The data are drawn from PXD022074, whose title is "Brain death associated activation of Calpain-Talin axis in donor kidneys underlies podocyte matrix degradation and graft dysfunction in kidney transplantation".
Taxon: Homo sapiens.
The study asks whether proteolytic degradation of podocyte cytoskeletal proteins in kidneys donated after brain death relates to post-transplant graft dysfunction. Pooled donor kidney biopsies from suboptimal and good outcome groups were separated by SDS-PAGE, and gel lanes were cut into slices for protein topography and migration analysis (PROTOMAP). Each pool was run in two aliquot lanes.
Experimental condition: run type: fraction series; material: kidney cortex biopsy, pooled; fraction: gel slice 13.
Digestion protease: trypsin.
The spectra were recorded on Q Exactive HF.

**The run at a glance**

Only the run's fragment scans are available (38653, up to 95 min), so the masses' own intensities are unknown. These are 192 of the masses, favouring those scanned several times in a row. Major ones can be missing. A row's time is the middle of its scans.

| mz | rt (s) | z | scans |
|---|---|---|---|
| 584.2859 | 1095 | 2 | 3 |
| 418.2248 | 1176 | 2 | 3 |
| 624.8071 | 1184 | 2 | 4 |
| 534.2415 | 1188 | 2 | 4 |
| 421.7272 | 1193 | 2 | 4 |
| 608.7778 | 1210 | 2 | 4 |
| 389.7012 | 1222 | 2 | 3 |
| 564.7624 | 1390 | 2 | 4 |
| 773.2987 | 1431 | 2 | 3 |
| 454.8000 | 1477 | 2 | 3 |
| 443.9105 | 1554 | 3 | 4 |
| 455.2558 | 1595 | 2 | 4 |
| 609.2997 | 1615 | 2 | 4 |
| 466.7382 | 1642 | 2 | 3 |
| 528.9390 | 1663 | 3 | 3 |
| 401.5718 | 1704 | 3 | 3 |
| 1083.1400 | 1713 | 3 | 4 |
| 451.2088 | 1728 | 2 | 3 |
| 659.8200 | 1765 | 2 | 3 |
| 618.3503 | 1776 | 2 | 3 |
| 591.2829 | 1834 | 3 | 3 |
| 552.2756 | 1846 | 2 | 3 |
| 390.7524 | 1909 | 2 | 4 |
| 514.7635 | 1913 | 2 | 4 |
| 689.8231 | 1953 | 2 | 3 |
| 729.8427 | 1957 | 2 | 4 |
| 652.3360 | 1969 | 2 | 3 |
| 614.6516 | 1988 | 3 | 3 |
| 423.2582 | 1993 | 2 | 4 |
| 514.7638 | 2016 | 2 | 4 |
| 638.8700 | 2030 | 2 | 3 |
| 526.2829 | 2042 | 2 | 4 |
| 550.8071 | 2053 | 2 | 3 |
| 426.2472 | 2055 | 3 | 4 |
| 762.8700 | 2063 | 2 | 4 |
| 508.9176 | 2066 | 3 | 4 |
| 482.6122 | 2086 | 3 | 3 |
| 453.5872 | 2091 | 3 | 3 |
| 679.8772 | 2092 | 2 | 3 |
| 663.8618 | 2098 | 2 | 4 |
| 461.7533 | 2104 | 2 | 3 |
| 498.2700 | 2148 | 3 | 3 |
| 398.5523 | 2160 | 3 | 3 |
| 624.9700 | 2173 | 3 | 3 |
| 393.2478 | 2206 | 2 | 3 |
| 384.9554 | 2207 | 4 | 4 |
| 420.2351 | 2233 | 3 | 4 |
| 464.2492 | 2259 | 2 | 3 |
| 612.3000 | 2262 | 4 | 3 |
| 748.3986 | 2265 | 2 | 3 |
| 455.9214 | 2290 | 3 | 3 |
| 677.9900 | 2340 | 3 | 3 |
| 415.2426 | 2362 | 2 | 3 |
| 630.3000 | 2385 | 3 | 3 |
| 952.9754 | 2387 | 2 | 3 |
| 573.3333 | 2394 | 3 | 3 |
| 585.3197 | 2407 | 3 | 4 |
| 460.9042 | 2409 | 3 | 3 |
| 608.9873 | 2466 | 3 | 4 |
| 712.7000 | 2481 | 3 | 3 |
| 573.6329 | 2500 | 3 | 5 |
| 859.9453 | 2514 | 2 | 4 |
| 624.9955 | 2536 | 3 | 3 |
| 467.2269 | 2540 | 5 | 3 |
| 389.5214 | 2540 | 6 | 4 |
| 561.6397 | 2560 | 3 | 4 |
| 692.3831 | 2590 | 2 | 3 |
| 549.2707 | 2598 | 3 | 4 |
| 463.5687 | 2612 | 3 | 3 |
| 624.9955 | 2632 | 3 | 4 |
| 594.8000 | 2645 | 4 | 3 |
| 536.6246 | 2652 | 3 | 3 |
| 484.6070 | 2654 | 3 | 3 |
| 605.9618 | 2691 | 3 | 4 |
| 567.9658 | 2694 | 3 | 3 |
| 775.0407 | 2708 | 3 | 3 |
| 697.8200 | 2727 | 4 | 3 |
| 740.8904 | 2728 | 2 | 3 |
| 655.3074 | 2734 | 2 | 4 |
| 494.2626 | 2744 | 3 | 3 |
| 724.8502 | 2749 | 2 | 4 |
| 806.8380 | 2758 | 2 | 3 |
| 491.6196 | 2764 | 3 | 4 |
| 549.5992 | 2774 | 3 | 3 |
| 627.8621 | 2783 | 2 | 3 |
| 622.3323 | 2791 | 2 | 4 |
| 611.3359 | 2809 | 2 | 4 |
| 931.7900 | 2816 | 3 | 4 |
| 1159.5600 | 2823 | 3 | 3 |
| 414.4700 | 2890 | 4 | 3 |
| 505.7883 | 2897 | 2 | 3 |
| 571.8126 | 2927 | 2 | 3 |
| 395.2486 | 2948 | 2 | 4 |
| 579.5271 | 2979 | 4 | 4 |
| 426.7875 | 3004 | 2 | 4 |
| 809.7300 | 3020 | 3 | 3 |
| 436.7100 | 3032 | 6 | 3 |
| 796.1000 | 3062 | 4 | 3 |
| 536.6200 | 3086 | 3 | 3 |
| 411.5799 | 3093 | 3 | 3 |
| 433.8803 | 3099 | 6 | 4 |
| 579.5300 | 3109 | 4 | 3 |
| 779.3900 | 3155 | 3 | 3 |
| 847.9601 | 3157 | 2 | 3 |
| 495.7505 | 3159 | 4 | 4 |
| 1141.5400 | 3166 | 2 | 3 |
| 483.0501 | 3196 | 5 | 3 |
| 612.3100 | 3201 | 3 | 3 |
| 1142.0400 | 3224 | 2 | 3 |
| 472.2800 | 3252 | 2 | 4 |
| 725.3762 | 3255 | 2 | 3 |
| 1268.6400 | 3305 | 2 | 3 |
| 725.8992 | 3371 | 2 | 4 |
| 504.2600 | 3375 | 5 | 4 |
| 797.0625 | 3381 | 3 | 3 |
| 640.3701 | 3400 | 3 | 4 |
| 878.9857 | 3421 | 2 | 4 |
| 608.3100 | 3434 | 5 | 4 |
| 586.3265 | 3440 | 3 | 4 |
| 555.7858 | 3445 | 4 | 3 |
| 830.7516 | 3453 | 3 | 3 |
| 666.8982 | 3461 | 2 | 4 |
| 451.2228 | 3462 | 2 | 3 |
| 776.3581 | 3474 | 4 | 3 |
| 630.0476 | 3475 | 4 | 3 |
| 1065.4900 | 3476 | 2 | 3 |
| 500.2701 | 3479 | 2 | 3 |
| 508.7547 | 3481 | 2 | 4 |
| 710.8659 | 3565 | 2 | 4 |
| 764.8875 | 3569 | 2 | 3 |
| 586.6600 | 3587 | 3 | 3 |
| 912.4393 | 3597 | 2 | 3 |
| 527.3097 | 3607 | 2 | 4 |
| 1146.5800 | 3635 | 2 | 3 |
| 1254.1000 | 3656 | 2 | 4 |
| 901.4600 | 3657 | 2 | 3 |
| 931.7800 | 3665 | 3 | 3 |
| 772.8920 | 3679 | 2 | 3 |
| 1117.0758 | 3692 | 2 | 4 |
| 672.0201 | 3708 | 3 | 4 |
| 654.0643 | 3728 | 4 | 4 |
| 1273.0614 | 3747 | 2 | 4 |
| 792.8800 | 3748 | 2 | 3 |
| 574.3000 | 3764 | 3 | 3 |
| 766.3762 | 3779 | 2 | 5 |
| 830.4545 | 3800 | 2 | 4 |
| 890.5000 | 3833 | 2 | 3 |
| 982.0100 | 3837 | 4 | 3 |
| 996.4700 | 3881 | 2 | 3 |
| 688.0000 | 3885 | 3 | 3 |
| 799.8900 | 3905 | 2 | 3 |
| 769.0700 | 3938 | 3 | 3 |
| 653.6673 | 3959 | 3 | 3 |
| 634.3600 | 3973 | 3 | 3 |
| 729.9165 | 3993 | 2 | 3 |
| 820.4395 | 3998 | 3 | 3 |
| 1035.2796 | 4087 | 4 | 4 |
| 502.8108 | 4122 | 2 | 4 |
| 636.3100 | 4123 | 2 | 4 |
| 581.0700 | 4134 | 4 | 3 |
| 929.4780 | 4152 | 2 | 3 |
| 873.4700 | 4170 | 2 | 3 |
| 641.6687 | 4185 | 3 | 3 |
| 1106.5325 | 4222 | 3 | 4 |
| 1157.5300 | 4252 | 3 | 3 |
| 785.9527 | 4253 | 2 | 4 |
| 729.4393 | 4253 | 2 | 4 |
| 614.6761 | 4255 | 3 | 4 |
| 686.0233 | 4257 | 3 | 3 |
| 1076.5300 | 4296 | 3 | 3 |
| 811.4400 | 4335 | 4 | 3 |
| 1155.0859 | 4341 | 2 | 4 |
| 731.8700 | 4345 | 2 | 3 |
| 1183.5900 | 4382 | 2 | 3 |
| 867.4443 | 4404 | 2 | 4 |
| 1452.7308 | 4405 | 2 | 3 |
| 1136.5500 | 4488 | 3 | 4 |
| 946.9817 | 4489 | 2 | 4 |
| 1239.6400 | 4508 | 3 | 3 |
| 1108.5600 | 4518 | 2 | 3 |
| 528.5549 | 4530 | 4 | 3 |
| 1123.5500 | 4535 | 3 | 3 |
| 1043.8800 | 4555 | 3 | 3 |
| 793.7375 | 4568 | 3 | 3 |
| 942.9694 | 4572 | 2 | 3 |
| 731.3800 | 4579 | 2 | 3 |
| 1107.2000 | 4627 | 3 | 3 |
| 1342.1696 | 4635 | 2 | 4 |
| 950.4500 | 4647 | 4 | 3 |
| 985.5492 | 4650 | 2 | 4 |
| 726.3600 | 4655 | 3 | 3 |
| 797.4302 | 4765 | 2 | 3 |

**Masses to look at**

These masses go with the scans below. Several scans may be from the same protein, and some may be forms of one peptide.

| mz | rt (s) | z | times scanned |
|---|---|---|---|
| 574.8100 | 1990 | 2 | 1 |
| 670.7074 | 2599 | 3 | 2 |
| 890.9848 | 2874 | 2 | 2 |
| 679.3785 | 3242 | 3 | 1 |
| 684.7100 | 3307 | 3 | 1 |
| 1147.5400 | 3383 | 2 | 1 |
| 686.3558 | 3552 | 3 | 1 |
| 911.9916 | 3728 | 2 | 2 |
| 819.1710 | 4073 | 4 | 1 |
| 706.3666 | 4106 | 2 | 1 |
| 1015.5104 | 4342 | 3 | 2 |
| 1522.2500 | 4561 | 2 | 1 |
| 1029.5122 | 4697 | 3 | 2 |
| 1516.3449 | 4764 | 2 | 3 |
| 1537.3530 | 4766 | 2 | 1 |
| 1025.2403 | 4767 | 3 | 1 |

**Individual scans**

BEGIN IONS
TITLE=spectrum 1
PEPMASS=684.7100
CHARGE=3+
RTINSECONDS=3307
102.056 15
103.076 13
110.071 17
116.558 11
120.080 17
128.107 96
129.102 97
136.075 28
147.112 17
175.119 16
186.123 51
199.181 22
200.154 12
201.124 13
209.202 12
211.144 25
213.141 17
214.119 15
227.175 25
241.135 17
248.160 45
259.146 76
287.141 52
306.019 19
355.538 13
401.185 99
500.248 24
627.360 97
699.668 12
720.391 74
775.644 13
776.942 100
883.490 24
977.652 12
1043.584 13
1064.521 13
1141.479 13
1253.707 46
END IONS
Ions assigned:
m/z 147.112: y1 +K
m/z 248.160: y2 +T
m/z 1043.584: y9
m/z 1253.707: y11 +PI
m/z 627.360: y11^2
m/z 720.391: y13^2 +GE
m/z 776.942: y14^2 +I
m/z 883.490: y16^2 +NV
m/z 287.141: b2 +(+42.01)-IM
m/z 401.185: b3 +N
m/z 500.248: b4 +V
m/z 129.102: y1-H2O
m/z 128.107: a1
m/z 259.146: a2
m/z 186.123: internal NV-CO
m/z 211.144: internal PI
m/z 214.119: internal NV
m/z 102.056: immonium E
Putative peptide: (+42.01)-IMNVIGEPIDERGPIKTK
Match confidence: 40%
From: ATP synthase F(1) complex subunit beta, mitochondrial (ATP5F1B, P06576), if the peptide is right

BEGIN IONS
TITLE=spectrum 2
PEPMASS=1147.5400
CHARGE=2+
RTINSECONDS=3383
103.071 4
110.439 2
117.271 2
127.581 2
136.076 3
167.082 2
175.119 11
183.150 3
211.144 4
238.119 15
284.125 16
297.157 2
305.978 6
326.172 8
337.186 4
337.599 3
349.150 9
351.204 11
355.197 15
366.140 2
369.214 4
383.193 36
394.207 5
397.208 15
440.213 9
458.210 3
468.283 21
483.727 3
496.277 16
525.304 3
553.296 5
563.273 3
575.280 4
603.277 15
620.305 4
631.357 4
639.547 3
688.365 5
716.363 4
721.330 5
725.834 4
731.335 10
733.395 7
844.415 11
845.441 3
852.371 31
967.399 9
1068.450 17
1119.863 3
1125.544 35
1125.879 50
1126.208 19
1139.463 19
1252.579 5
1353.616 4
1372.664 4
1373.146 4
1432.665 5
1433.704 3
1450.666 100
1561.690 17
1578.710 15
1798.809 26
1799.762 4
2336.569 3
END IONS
Ions assigned:
m/z 175.119: y1 +R
m/z 721.330: y6
m/z 852.371: y7 +M
m/z 967.399: y8 +D
m/z 1068.450: y9 +T
m/z 1353.616: y12 +TLA
m/z 1450.666: y13 +P
m/z 725.834: y13^2
m/z 1798.809: y16 +GYQ
m/z 211.144: b2 +IP
m/z 326.172: b3 +S(+27.99)
m/z 397.208: b4 +A
m/z 496.277: b5 +V
m/z 553.296: b6 +G
m/z 716.363: b7 +Y
m/z 844.415: b8 +Q
m/z 1432.665: y13-H2O
m/z 1561.690: y14-NH3
m/z 183.150: a2
m/z 369.214: a4
m/z 468.283: a5
m/z 525.304: a6
m/z 688.365: a7
m/z 284.125: internal PS(+27.99)A
m/z 349.150: internal GYQ
m/z 383.193: internal PS(+27.99)AV
m/z 440.213: internal PS(+27.99)AVG
m/z 603.277: internal PS(+27.99)AVGY
m/z 136.076: immonium Y
Putative peptide: IPS(+27.99)AVGYQPTLATDMGTMQER
Match confidence: 45%
Alternative assignments: (+27.99)-IPSAVGYQPTLATDMGTMQER (confidence 40%)
The site of the modification is ambiguous.
From: ATP synthase F(1) complex subunit beta, mitochondrial (ATP5F1B, P06576)

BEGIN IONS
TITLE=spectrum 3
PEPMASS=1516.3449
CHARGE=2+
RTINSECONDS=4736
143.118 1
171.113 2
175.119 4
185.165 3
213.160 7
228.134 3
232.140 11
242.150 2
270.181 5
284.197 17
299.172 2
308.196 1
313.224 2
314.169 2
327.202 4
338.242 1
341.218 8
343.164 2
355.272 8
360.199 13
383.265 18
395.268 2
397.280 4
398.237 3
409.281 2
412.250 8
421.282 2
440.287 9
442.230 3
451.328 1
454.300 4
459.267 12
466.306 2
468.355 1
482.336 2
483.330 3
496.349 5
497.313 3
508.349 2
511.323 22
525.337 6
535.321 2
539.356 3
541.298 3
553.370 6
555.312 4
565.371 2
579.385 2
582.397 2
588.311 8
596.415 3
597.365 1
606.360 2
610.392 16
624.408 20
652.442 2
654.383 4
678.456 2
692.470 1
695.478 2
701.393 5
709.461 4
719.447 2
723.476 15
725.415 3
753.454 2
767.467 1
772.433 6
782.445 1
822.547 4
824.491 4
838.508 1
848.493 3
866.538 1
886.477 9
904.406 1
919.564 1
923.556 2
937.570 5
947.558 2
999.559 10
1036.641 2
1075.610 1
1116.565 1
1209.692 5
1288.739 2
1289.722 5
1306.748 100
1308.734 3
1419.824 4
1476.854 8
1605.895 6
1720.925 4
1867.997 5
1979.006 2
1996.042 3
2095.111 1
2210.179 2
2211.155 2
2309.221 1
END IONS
Ions assigned:
m/z 175.119: y1 +R
m/z 232.140: y2 +G
m/z 360.199: y3 +Q
m/z 459.267: y4 +V
m/z 588.311: y5 +E
m/z 701.393: y6 +L
m/z 772.433: y7 +A
m/z 886.477: y8 +N
m/z 999.559: y9 +L
m/z 1209.692: y11 +PI
m/z 1306.748: y12 +P
m/z 1419.824: y13 +L
m/z 1476.854: y14 +G
m/z 1605.895: y15 +E
m/z 1720.925: y16 +D
m/z 1867.997: y17 +F
m/z 1996.042: y18 +Q
m/z 2095.111: y19 +V
m/z 2309.221: y21 +VD
m/z 213.160: b2 +IV
m/z 284.197: b3 +A
m/z 383.265: b4 +V
m/z 496.349: b5 +I
m/z 553.370: b6 +G
m/z 624.408: b7 +A
m/z 723.476: b8 +V
m/z 822.547: b9 +V
m/z 937.570: b10 +D
m/z 1036.641: b11 +V
m/z 1288.739: y12-H2O
m/z 1289.722: y12-NH3
m/z 919.564: b10-H2O
m/z 185.165: a2
m/z 355.272: a4
m/z 468.355: a5
m/z 596.415: a7
m/z 695.478: a8
m/z 143.118: internal VA-CO
m/z 171.113: internal VA
m/z 228.134: internal VQ
m/z 242.150: internal IGA
m/z 270.181: internal VAV
m/z 299.172: internal LNA
m/z 308.196: internal LPP
m/z 314.169: internal VVD
m/z 327.202: internal GAVV
m/z 341.218: internal ILN
m/z 343.164: internal DVQ
m/z 421.282: internal LPPI
m/z 442.230: internal VDVQ
m/z 535.321: internal PPILN
m/z 606.360: internal PPILNA
Putative peptide: IVAVIGAVVDVQFDEGLPPILNALEVQGR
Match confidence: 99%
From: ATP synthase F(1) complex subunit beta, mitochondrial (ATP5F1B, P06576)

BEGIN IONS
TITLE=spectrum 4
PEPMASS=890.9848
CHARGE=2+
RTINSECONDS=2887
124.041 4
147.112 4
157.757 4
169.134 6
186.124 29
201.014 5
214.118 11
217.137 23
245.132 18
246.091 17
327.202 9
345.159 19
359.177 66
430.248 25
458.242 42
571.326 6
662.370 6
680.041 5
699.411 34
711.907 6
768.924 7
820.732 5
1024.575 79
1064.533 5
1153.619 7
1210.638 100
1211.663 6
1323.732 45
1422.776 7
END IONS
Ions assigned:
m/z 147.112: y1 +K
m/z 699.411: y6
m/z 1024.575: y9 +PID
m/z 1153.619: y10 +E
m/z 1210.638: y11 +G
m/z 1323.732: y12 +I
m/z 662.370: y12^2
m/z 1422.776: y13 +V
m/z 711.907: y13^2
m/z 768.924: y14^2 +N
m/z 245.132: b2 +IM
m/z 359.177: b3 +N
m/z 458.242: b4 +V
m/z 571.326: b5 +I
m/z 1064.533: b10-H2O
m/z 217.137: a2
m/z 430.248: a4
m/z 186.124: internal NV-CO
m/z 214.118: internal NV
m/z 246.091: internal MN
m/z 327.202: internal NVI
m/z 345.159: internal MNV
Putative peptide: IMNVIGEPIDERGPIK
Match confidence: 99%
From: ATP synthase F(1) complex subunit beta, mitochondrial (ATP5F1B, P06576)

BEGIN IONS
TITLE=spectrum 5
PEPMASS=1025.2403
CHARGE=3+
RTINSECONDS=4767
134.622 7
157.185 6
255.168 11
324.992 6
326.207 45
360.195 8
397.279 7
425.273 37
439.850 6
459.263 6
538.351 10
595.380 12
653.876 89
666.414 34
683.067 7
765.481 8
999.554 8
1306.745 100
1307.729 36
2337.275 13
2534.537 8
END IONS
Ions assigned:
m/z 360.195: y3 +QGR
m/z 459.263: y4 +V
m/z 999.554: y9
m/z 1306.745: y12 +PPI
m/z 653.876: y12^2
m/z 255.168: b2 +(+42.01)-IV
m/z 326.207: b3 +A
m/z 425.273: b4 +V
m/z 538.351: b5 +I
m/z 595.380: b6 +G
m/z 666.414: b7 +A
m/z 765.481: b8 +V
m/z 397.279: a4
Putative peptide: (+42.01)-IVAVIGAVVDVQFDEGLPPILNALEVQGR
Match confidence: 40%
From: ATP synthase F(1) complex subunit beta, mitochondrial (ATP5F1B, P06576), if the peptide is right

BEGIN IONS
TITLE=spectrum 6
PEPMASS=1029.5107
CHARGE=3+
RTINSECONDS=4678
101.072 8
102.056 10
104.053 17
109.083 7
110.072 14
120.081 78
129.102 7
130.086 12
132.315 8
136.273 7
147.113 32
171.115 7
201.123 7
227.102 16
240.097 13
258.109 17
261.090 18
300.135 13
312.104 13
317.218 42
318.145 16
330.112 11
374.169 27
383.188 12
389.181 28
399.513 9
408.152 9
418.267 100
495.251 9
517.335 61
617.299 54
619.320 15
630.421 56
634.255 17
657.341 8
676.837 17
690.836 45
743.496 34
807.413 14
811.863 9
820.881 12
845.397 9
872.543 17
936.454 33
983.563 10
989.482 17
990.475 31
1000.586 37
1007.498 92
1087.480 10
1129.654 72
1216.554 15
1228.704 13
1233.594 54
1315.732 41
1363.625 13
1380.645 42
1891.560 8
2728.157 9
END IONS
Ions assigned:
m/z 147.113: y1 +K
m/z 317.218: y3 +GI
m/z 418.267: y4 +T
m/z 517.335: y5 +V
m/z 630.421: y6 +L
m/z 743.496: y7 +I
m/z 872.543: y8 +E
m/z 1000.586: y9 +Q
m/z 1129.654: y10 +E
m/z 1228.704: y11 +V
m/z 1315.732: y12 +S
m/z 318.145: b2 +(+42.01)-QF
m/z 389.181: b3 +A
m/z 807.413: b7
m/z 936.454: b8 +E
m/z 1007.498: b9 +A
m/z 1233.594: b11 +PE
m/z 617.299: b11^2
m/z 1380.645: b12 +F
m/z 690.836: b12^2
m/z 820.881: b14^2 +ME
m/z 129.102: y1-H2O
m/z 130.086: y1-NH3
m/z 201.123: y4-NH3^2
m/z 983.563: y9-NH3
m/z 300.135: b2-H2O
m/z 989.482: b9-H2O
m/z 990.475: b9-NH3
m/z 495.251: b9-H2O^2
m/z 1216.554: b11-NH3
m/z 1363.625: b12-NH3
m/z 811.863: b14-H2O^2
m/z 171.115: internal GI
m/z 227.102: internal PE
m/z 240.097: internal EQ-H2O
m/z 258.109: internal EQ
m/z 261.090: internal ME
m/z 374.169: internal PEF
m/z 619.320: internal PIHAEA
m/z 634.255: internal PEFME
m/z 101.072: immonium Q
m/z 102.056: immonium E
m/z 104.053: immonium M
m/z 110.072: immonium H
m/z 120.081: immonium F
Putative peptide: (+42.01)-QFAPIHAEAPEFMEMSVEQEILVTGIK
Match confidence: 70%
From: ATP synthase F(1) complex subunit beta, mitochondrial (ATP5F1B, P06576), if the peptide is right

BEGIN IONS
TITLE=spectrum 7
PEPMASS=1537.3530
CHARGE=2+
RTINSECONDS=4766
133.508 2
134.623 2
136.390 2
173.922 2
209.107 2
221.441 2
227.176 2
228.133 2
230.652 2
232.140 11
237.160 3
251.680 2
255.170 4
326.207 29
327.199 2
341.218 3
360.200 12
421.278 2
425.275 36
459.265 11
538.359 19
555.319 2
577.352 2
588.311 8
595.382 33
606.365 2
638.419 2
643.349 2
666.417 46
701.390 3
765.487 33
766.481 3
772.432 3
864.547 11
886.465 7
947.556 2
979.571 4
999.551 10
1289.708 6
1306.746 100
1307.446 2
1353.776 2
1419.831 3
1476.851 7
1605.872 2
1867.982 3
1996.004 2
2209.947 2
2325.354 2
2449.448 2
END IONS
Compared with scan 3, the neutral mass is about 42.02 Da heavier. Shared peaks include scan 3's y7, y8, y9, y12, y13, y14, y15 and y17. Moved by the same mass: scan 3's b2 to 255.170, b3 to 326.207, b4 to 425.275, b5 to 538.359, b6 to 595.382.
Ions assigned:
m/z 232.140: y2 +GR
m/z 360.200: y3 +Q
m/z 459.265: y4 +V
m/z 588.311: y5 +E
m/z 701.390: y6 +L
m/z 772.432: y7 +A
m/z 886.465: y8 +N
m/z 999.551: y9 +L
m/z 1306.746: y12 +PPI
m/z 1419.831: y13 +L
m/z 1476.851: y14 +G
m/z 1605.872: y15 +E
m/z 1867.982: y17 +FD
m/z 255.170: b2 +(+42.01)-IV
m/z 326.207: b3 +A
m/z 425.275: b4 +V
m/z 538.359: b5 +I
m/z 595.382: b6 +G
m/z 666.417: b7 +A
m/z 765.487: b8 +V
m/z 864.547: b9 +V
m/z 979.571: b10 +D
m/z 1353.776: b13 +VQF
m/z 1289.708: y12-NH3
m/z 237.160: b2-H2O
m/z 227.176: a2
m/z 638.419: a7
m/z 228.133: internal VQ
m/z 341.218: internal ILN
m/z 421.278: internal LPPI
Putative peptide: (+42.01)-IVAVIGAVVDVQFDEGLPPILNALEVQGR
Match confidence: 90%
From: ATP synthase F(1) complex subunit beta, mitochondrial (ATP5F1B, P06576)

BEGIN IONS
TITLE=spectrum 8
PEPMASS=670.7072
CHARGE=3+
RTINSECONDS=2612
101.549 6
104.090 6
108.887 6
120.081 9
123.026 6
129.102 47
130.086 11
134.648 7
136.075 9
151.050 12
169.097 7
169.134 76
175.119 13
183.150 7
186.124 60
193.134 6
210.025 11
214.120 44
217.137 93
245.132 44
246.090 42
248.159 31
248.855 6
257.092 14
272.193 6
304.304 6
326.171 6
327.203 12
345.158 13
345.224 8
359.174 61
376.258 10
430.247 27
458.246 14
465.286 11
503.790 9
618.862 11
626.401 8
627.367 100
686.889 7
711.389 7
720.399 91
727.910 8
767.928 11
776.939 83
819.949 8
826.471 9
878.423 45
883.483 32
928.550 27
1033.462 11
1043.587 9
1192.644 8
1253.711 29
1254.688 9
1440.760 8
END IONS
Against scan 4, the neutral mass is about 229.14 Da heavier. Recurring here: that scan's b2, b3 and b4. Shifted by that mass, divided by the ion's charge: that scan's y1 to 376.258 (y3 here), y6 to 928.550 (y8 here), y9 to 1253.711 (y11 here), y12^2 to 776.939 (y14^2 here), y13^2 to 826.471 (y15^2 here).
Ions assigned:
m/z 248.159: y2 +TK
m/z 376.258: y3 +K
m/z 928.550: y8
m/z 1043.587: y9 +D
m/z 1253.711: y11 +PI
m/z 627.367: y11^2
m/z 720.399: y13^2 +GE
m/z 776.939: y14^2 +I
m/z 826.471: y15^2 +V
m/z 883.483: y16^2 +N
m/z 245.132: b2 +IM
m/z 359.174: b3 +N
m/z 458.246: b4 +V
m/z 129.102: y1-H2O
m/z 130.086: y1-NH3
m/z 618.862: y11-NH3^2
m/z 711.389: y13-H2O^2
m/z 767.928: y14-H2O^2
m/z 217.137: a2
m/z 430.247: a4
m/z 186.124: internal NV-CO
m/z 214.120: internal NV
m/z 246.090: internal MN
m/z 326.171: internal PID
m/z 327.203: internal NVI
m/z 345.158: internal MNV
Putative peptide: IMNVIGEPIDERGPIKTK
Match confidence: 99%
From: ATP synthase F(1) complex subunit beta, mitochondrial (ATP5F1B, P06576)

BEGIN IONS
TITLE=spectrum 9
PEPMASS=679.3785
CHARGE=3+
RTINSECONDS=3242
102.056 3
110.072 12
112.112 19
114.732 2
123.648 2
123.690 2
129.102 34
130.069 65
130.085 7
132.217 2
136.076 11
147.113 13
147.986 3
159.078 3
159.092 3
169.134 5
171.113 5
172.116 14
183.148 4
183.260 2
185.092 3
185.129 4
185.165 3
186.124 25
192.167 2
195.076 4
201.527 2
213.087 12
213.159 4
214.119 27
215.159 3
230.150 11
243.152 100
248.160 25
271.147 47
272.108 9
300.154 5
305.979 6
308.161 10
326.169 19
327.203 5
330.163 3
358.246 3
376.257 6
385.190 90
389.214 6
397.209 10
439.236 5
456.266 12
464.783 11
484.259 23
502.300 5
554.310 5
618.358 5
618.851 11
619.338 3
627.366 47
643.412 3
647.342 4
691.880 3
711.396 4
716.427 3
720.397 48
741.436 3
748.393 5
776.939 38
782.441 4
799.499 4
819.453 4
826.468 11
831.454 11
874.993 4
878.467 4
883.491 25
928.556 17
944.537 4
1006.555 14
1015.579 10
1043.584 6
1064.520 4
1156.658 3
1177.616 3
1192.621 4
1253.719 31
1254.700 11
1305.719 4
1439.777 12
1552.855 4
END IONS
Compared with scan 8, this peptide measures about 26.01 Da heavier. The peaks in common include that scan's y8, y9, y11, y11^2, y13^2, y14^2, y15^2 and y16^2. Shifted by that mass: that scan's b2 to 271.147, b3 to 385.190, b4 to 484.259.
Ions assigned:
m/z 147.113: y1 +K
m/z 248.160: y2 +T
m/z 376.257: y3 +K
m/z 643.412: y6 +GPI
m/z 928.556: y8 +ER
m/z 464.783: y8^2
m/z 1043.584: y9 +D
m/z 1156.658: y10 +I
m/z 1253.719: y11 +P
m/z 627.366: y11^2
m/z 691.880: y12^2 +E
m/z 1439.777: y13 +G
m/z 720.397: y13^2
m/z 1552.855: y14 +I
m/z 776.939: y14^2
m/z 826.468: y15^2 +V
m/z 883.491: y16^2 +N
m/z 271.147: b2 +(+26.02)-IM
m/z 385.190: b3 +N
m/z 484.259: b4 +V
m/z 129.102: y1-H2O
m/z 130.085: y1-NH3
m/z 230.150: y2-H2O
m/z 358.246: y3-H2O
m/z 456.266: y8-NH3^2
m/z 618.358: y11-H2O^2
m/z 618.851: y11-NH3^2
m/z 711.396: y13-H2O^2
m/z 874.993: y16-NH3^2
m/z 112.112: a1
m/z 243.152: a2
m/z 171.113: internal IG
m/z 185.165: internal VI-CO
m/z 186.124: internal NV-CO
m/z 213.159: internal VI
m/z 214.119: internal NV
m/z 300.154: internal IGE
m/z 326.169: internal PID
m/z 327.203: internal NVI
m/z 397.209: internal IGEP
m/z 102.056: immonium E
Putative peptide: (+26.02)-IMNVIGEPIDERGPIKTK
Match confidence: 85%
From: ATP synthase F(1) complex subunit beta, mitochondrial (ATP5F1B, P06576)

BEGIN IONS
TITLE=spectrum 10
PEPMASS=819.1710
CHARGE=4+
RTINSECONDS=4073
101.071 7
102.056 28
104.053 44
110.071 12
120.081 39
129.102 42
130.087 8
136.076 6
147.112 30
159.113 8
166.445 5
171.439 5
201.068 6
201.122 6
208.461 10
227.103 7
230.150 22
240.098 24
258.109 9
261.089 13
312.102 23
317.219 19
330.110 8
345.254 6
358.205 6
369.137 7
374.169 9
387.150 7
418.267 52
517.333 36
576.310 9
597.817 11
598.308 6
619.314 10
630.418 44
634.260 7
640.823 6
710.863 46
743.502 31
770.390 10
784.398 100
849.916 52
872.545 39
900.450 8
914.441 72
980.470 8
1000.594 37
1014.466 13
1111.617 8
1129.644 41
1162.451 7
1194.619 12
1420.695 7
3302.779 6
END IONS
Ions assigned:
m/z 147.112: y1 +K
m/z 317.219: y3 +GI
m/z 159.113: y3^2
m/z 418.267: y4 +T
m/z 517.333: y5 +V
m/z 630.418: y6 +L
m/z 743.502: y7 +I
m/z 872.545: y8 +E
m/z 1000.594: y9 +Q
m/z 1129.644: y10 +E
m/z 230.150: b2 +TK
m/z 358.205: b3 +Q
m/z 576.310: b5 +FA
m/z 1194.619: b11
m/z 597.817: b11^2
m/z 710.863: b13^2 +PE
m/z 784.398: b14^2 +F
m/z 849.916: b15^2 +M
m/z 914.441: b16^2 +E
m/z 129.102: y1-H2O
m/z 130.087: y1-NH3
m/z 201.122: y4-NH3^2
m/z 1014.466: b18-H2O^2
m/z 227.103: internal PE
m/z 240.098: internal EQ-H2O
m/z 258.109: internal EQ
m/z 261.089: internal ME
m/z 374.169: internal PEF
m/z 387.150: internal EQE
m/z 619.314: internal PIHAEA
m/z 101.071: immonium Q
m/z 102.056: immonium E
m/z 104.053: immonium M
m/z 110.071: immonium H
m/z 120.081: immonium F
Putative peptide: TKQFAPIHAEAPEFMEMSVEQEILVTGIK
Match confidence: 99%
From: ATP synthase F(1) complex subunit beta, mitochondrial (ATP5F1B, P06576)

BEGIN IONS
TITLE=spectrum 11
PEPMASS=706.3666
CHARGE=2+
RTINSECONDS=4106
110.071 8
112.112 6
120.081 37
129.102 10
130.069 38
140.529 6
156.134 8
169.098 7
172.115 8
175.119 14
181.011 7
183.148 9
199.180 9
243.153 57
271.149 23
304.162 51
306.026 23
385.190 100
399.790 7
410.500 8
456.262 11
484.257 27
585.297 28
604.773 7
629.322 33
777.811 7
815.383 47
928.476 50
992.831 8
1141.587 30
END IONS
Compared with scan 9, the neutral mass is about 624.40 Da lighter. Shared peaks include scan 9's b2, b3 and b4. Shifted by that mass: scan 9's y8 to 304.162 (y2 here), y11 to 629.322 (y5 here), y13 to 815.383 (y7 here), y14 to 928.476 (y8 here).
Ions assigned:
m/z 175.119: y1 +R
m/z 304.162: y2 +E
m/z 629.322: y5 +PID
m/z 815.383: y7 +GE
m/z 928.476: y8 +I
m/z 1141.587: y10 +NV
m/z 271.149: b2 +(+26.02)-IM
m/z 385.190: b3 +N
m/z 484.257: b4 +V
m/z 112.112: a1
m/z 243.153: a2
m/z 456.262: a4
Putative peptide: (+26.02)-IMNVIGEPIDER
Match confidence: 85%
From: ATP synthase F(1) complex subunit beta, mitochondrial (ATP5F1B, P06576)

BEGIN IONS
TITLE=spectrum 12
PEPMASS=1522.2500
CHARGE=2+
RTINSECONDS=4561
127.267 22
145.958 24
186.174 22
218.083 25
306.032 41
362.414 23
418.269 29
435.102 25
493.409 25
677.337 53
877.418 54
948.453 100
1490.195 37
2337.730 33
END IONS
Ions assigned:
m/z 418.269: y4
m/z 677.337: b6
m/z 877.418: b8 +AE
m/z 948.453: b9 +A
Putative peptide: Q(-17.03)FAPIHAEAPEFM(+15.99)EMSVEQEILVTGIK
Match confidence: 20%
Alternative assignments: Q(-17.03)FAPIHAEAPEFMEM(+15.99)SVEQEILVTGIK (confidence 15%)
The site of the modification is ambiguous.
From: ATP synthase F(1) complex subunit beta, mitochondrial (ATP5F1B, P06576), if the peptide is right

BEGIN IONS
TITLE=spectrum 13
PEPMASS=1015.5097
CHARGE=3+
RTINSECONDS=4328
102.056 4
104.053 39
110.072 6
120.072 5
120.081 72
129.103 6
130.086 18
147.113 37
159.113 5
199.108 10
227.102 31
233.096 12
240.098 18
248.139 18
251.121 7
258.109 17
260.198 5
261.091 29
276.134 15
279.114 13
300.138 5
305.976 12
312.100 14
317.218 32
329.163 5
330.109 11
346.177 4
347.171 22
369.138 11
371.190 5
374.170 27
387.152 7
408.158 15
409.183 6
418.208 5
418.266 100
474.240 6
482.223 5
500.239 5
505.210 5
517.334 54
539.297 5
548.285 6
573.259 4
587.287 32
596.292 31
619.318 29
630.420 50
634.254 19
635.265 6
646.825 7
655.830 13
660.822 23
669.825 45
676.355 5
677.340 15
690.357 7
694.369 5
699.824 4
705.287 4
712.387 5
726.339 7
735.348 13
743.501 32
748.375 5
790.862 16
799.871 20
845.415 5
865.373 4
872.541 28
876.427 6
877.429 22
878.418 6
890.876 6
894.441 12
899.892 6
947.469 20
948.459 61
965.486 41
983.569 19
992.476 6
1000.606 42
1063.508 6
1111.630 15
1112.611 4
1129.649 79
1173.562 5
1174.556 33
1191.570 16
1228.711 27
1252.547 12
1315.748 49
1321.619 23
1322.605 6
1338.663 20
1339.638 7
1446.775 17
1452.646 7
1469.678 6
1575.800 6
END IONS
Compared with scan 10, the neutral mass is about 229.15 Da lighter. Shared peaks include scan 10's y3^2, y4, y5, y6, y7, y8, y9 and y10. Moved by the same mass, divided by the ion's charge: scan 10's b5 to 347.171 (b3 here), b11 to 965.486 (b9 here), b13^2 to 596.292 (b11^2 here), b14^2 to 669.825 (b12^2 here), b15^2 to 735.348 (b13^2 here).
Ions assigned:
m/z 147.113: y1 +K
m/z 260.198: y2 +I
m/z 317.218: y3 +G
m/z 159.113: y3^2
m/z 418.266: y4 +T
m/z 517.334: y5 +V
m/z 630.420: y6 +L
m/z 743.501: y7 +I
m/z 872.541: y8 +E
m/z 1000.606: y9 +Q
m/z 1129.649: y10 +E
m/z 1228.711: y11 +V
m/z 1315.748: y12 +S
m/z 1446.775: y13 +M
m/z 276.134: b2 +QF
m/z 347.171: b3 +A
m/z 694.369: b6 +PIH
m/z 894.441: b8 +AE
m/z 965.486: b9 +A
m/z 1191.570: b11 +PE
m/z 596.292: b11^2
m/z 1338.663: b12 +F
m/z 669.825: b12^2
m/z 1469.678: b13 +M
m/z 735.348: b13^2
m/z 799.871: b14^2 +E
m/z 129.103: y1-H2O
m/z 130.086: y1-NH3
m/z 983.569: y9-NH3
m/z 1111.630: y10-H2O
m/z 1112.611: y10-NH3
m/z 845.415: y15-NH3^2
m/z 329.163: b3-H2O
m/z 539.297: b5-H2O
m/z 676.355: b6-H2O
m/z 677.340: b6-NH3
m/z 748.375: b7-NH3
m/z 876.427: b8-H2O
m/z 877.429: b8-NH3
m/z 947.469: b9-H2O
m/z 948.459: b9-NH3
m/z 474.240: b9-H2O^2
m/z 1173.562: b11-H2O
m/z 1174.556: b11-NH3
m/z 587.287: b11-H2O^2
m/z 1321.619: b12-NH3
m/z 660.822: b12-H2O^2
m/z 1452.646: b13-NH3
m/z 726.339: b13-H2O^2
m/z 790.862: b14-H2O^2
m/z 899.892: b16-H2O^2
m/z 248.139: a2
m/z 199.108: internal PE-CO
m/z 227.102: internal PE
m/z 233.096: internal ME-CO
m/z 240.098: internal EQ-H2O
m/z 251.121: internal FM-CO
m/z 258.109: internal EQ
m/z 261.091: internal ME
m/z 279.114: internal FM
m/z 369.138: internal EQE-H2O
m/z 371.190: internal QEI
m/z 374.170: internal PEF
m/z 387.152: internal EQE
m/z 408.158: internal EFM
m/z 409.183: internal HAEA
m/z 505.210: internal PEFM
m/z 548.285: internal PIHAE
m/z 619.318: internal PIHAEA
m/z 634.254: internal PEFME
m/z 102.056: immonium E
m/z 104.053: immonium M
m/z 110.072: immonium H
m/z 120.081: immonium F
Putative peptide: QFAPIHAEAPEFMEMSVEQEILVTGIK
Match confidence: 99%
From: ATP synthase F(1) complex subunit beta, mitochondrial (ATP5F1B, P06576)

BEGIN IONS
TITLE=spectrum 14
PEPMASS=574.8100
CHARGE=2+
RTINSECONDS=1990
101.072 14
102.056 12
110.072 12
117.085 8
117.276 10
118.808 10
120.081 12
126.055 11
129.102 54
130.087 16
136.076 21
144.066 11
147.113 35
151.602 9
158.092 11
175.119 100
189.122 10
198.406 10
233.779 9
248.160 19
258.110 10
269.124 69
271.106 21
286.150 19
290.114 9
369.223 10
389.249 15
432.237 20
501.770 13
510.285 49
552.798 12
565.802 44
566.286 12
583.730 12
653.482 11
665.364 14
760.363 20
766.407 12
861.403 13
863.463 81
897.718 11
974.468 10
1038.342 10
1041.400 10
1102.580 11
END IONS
Ions assigned:
m/z 175.119: y1 +R
m/z 389.249: y3 +TL
m/z 665.364: y5 +FE
m/z 766.407: y6 +T
m/z 863.463: y7 +P
m/z 432.237: y7^2
m/z 510.285: y8^2 +R
m/z 286.150: b2 +ER
m/z 760.363: b6
m/z 861.403: b7 +T
m/z 158.092: y1-NH3
m/z 501.770: y8-NH3^2
m/z 269.124: b2-NH3
m/z 102.056: a1
m/z 565.802: precursor-H2O^2
m/z 566.286: precursor-NH3^2
m/z 120.081: immonium F
Putative peptide: ERPTFETLR
Match confidence: 90%
From: Tyrosine-protein kinase FRK (FRK, P42685)

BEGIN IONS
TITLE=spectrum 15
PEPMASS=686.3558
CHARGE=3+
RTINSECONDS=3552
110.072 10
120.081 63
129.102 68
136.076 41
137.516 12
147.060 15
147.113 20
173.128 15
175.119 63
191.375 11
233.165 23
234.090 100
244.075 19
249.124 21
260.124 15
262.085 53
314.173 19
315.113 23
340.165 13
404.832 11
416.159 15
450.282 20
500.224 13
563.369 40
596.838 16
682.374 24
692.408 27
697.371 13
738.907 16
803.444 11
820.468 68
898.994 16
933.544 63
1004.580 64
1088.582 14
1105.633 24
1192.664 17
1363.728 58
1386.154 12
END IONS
Ions assigned:
m/z 175.119: y1 +R
m/z 450.282: y3 +FK
m/z 563.369: y4 +L
m/z 692.408: y5 +E
m/z 820.468: y6 +Q
m/z 933.544: y7 +I
m/z 1004.580: y8 +A
m/z 1105.633: y9 +T
m/z 803.444: y6-NH3
m/z 260.124: internal SAT
m/z 120.081: immonium F
Putative peptide: M(+15.99)SATFIGNNTAIQELFKR
Match confidence: 90%
From: Tubulin beta-8 chain (TUBB8, Q3ZCM7)

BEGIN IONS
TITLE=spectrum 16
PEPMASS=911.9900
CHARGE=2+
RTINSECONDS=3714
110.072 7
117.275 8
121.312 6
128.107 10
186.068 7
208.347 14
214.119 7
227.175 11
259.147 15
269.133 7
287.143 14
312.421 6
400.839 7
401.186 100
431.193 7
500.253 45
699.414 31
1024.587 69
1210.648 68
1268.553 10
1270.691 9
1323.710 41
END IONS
Ions assigned:
m/z 699.414: y6
m/z 1024.587: y9 +PID
m/z 1210.648: y11 +GE
m/z 1323.710: y12 +I
m/z 287.143: b2 +(+42.01)-IM
m/z 401.186: b3 +N
m/z 500.253: b4 +V
m/z 269.133: b2-H2O
m/z 128.107: a1
m/z 259.147: a2
m/z 214.119: internal NV
Putative peptide: (+42.01)-IMNVIGEPIDERGPIK
Match confidence: 40%
From: ATP synthase F(1) complex subunit beta, mitochondrial (ATP5F1B, P06576), if the peptide is right

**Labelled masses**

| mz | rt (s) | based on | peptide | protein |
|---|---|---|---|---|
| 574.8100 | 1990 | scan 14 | ERPTFETLR | FRK |
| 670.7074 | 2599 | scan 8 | IMNVIGEPIDERGPIKTK | ATP5F1B |
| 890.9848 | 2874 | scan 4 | IMNVIGEPIDERGPIK | ATP5F1B |
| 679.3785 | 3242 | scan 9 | (+26.02)-IMNVIGEPIDERGPIKTK | ATP5F1B |
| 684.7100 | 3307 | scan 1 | (+42.01)-IMNVIGEPIDERGPIKTK (only a guess) | ATP5F1B, if the peptide is right |
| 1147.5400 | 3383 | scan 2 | IPS(+27.99)AVGYQPTLATDMGTMQER (site uncertain) | ATP5F1B |
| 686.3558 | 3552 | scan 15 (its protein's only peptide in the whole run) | M(+15.99)SATFIGNNTAIQELFKR | TUBB8 (rests on one peptide) |
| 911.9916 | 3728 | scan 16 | (+42.01)-IMNVIGEPIDERGPIK (only a guess) | ATP5F1B, if the peptide is right |
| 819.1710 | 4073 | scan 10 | TKQFAPIHAEAPEFMEMSVEQEILVTGIK | ATP5F1B |
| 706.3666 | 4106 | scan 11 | (+26.02)-IMNVIGEPIDER | ATP5F1B |
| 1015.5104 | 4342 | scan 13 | QFAPIHAEAPEFMEMSVEQEILVTGIK | ATP5F1B |
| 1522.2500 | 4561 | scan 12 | Q(-17.03)FAPIHAEAPEFM(+15.99)EMSVEQEILVTGIK (only a guess) | ATP5F1B, if the peptide is right |
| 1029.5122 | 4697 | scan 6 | (+42.01)-QFAPIHAEAPEFMEMSVEQEILVTGIK (uncertain) | ATP5F1B, if the peptide is right |
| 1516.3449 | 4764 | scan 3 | IVAVIGAVVDVQFDEGLPPILNALEVQGR | ATP5F1B |
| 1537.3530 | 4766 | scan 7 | (+42.01)-IVAVIGAVVDVQFDEGLPPILNALEVQGR | ATP5F1B |
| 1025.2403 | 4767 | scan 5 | (+42.01)-IVAVIGAVVDVQFDEGLPPILNALEVQGR (only a guess) | ATP5F1B, if the peptide is right |

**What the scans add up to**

- Scans 2, 3, 4, 7, 8, 9, 10, 11 and 13: 7 peptides of ATP synthase F(1) complex subunit beta, mitochondrial (ATP5F1B, P06576). These scans cover residues 63-91, 144-188 and 325-345 of its 529 residues. Scans 1, 5, 6, 12 and 16 may belong here too.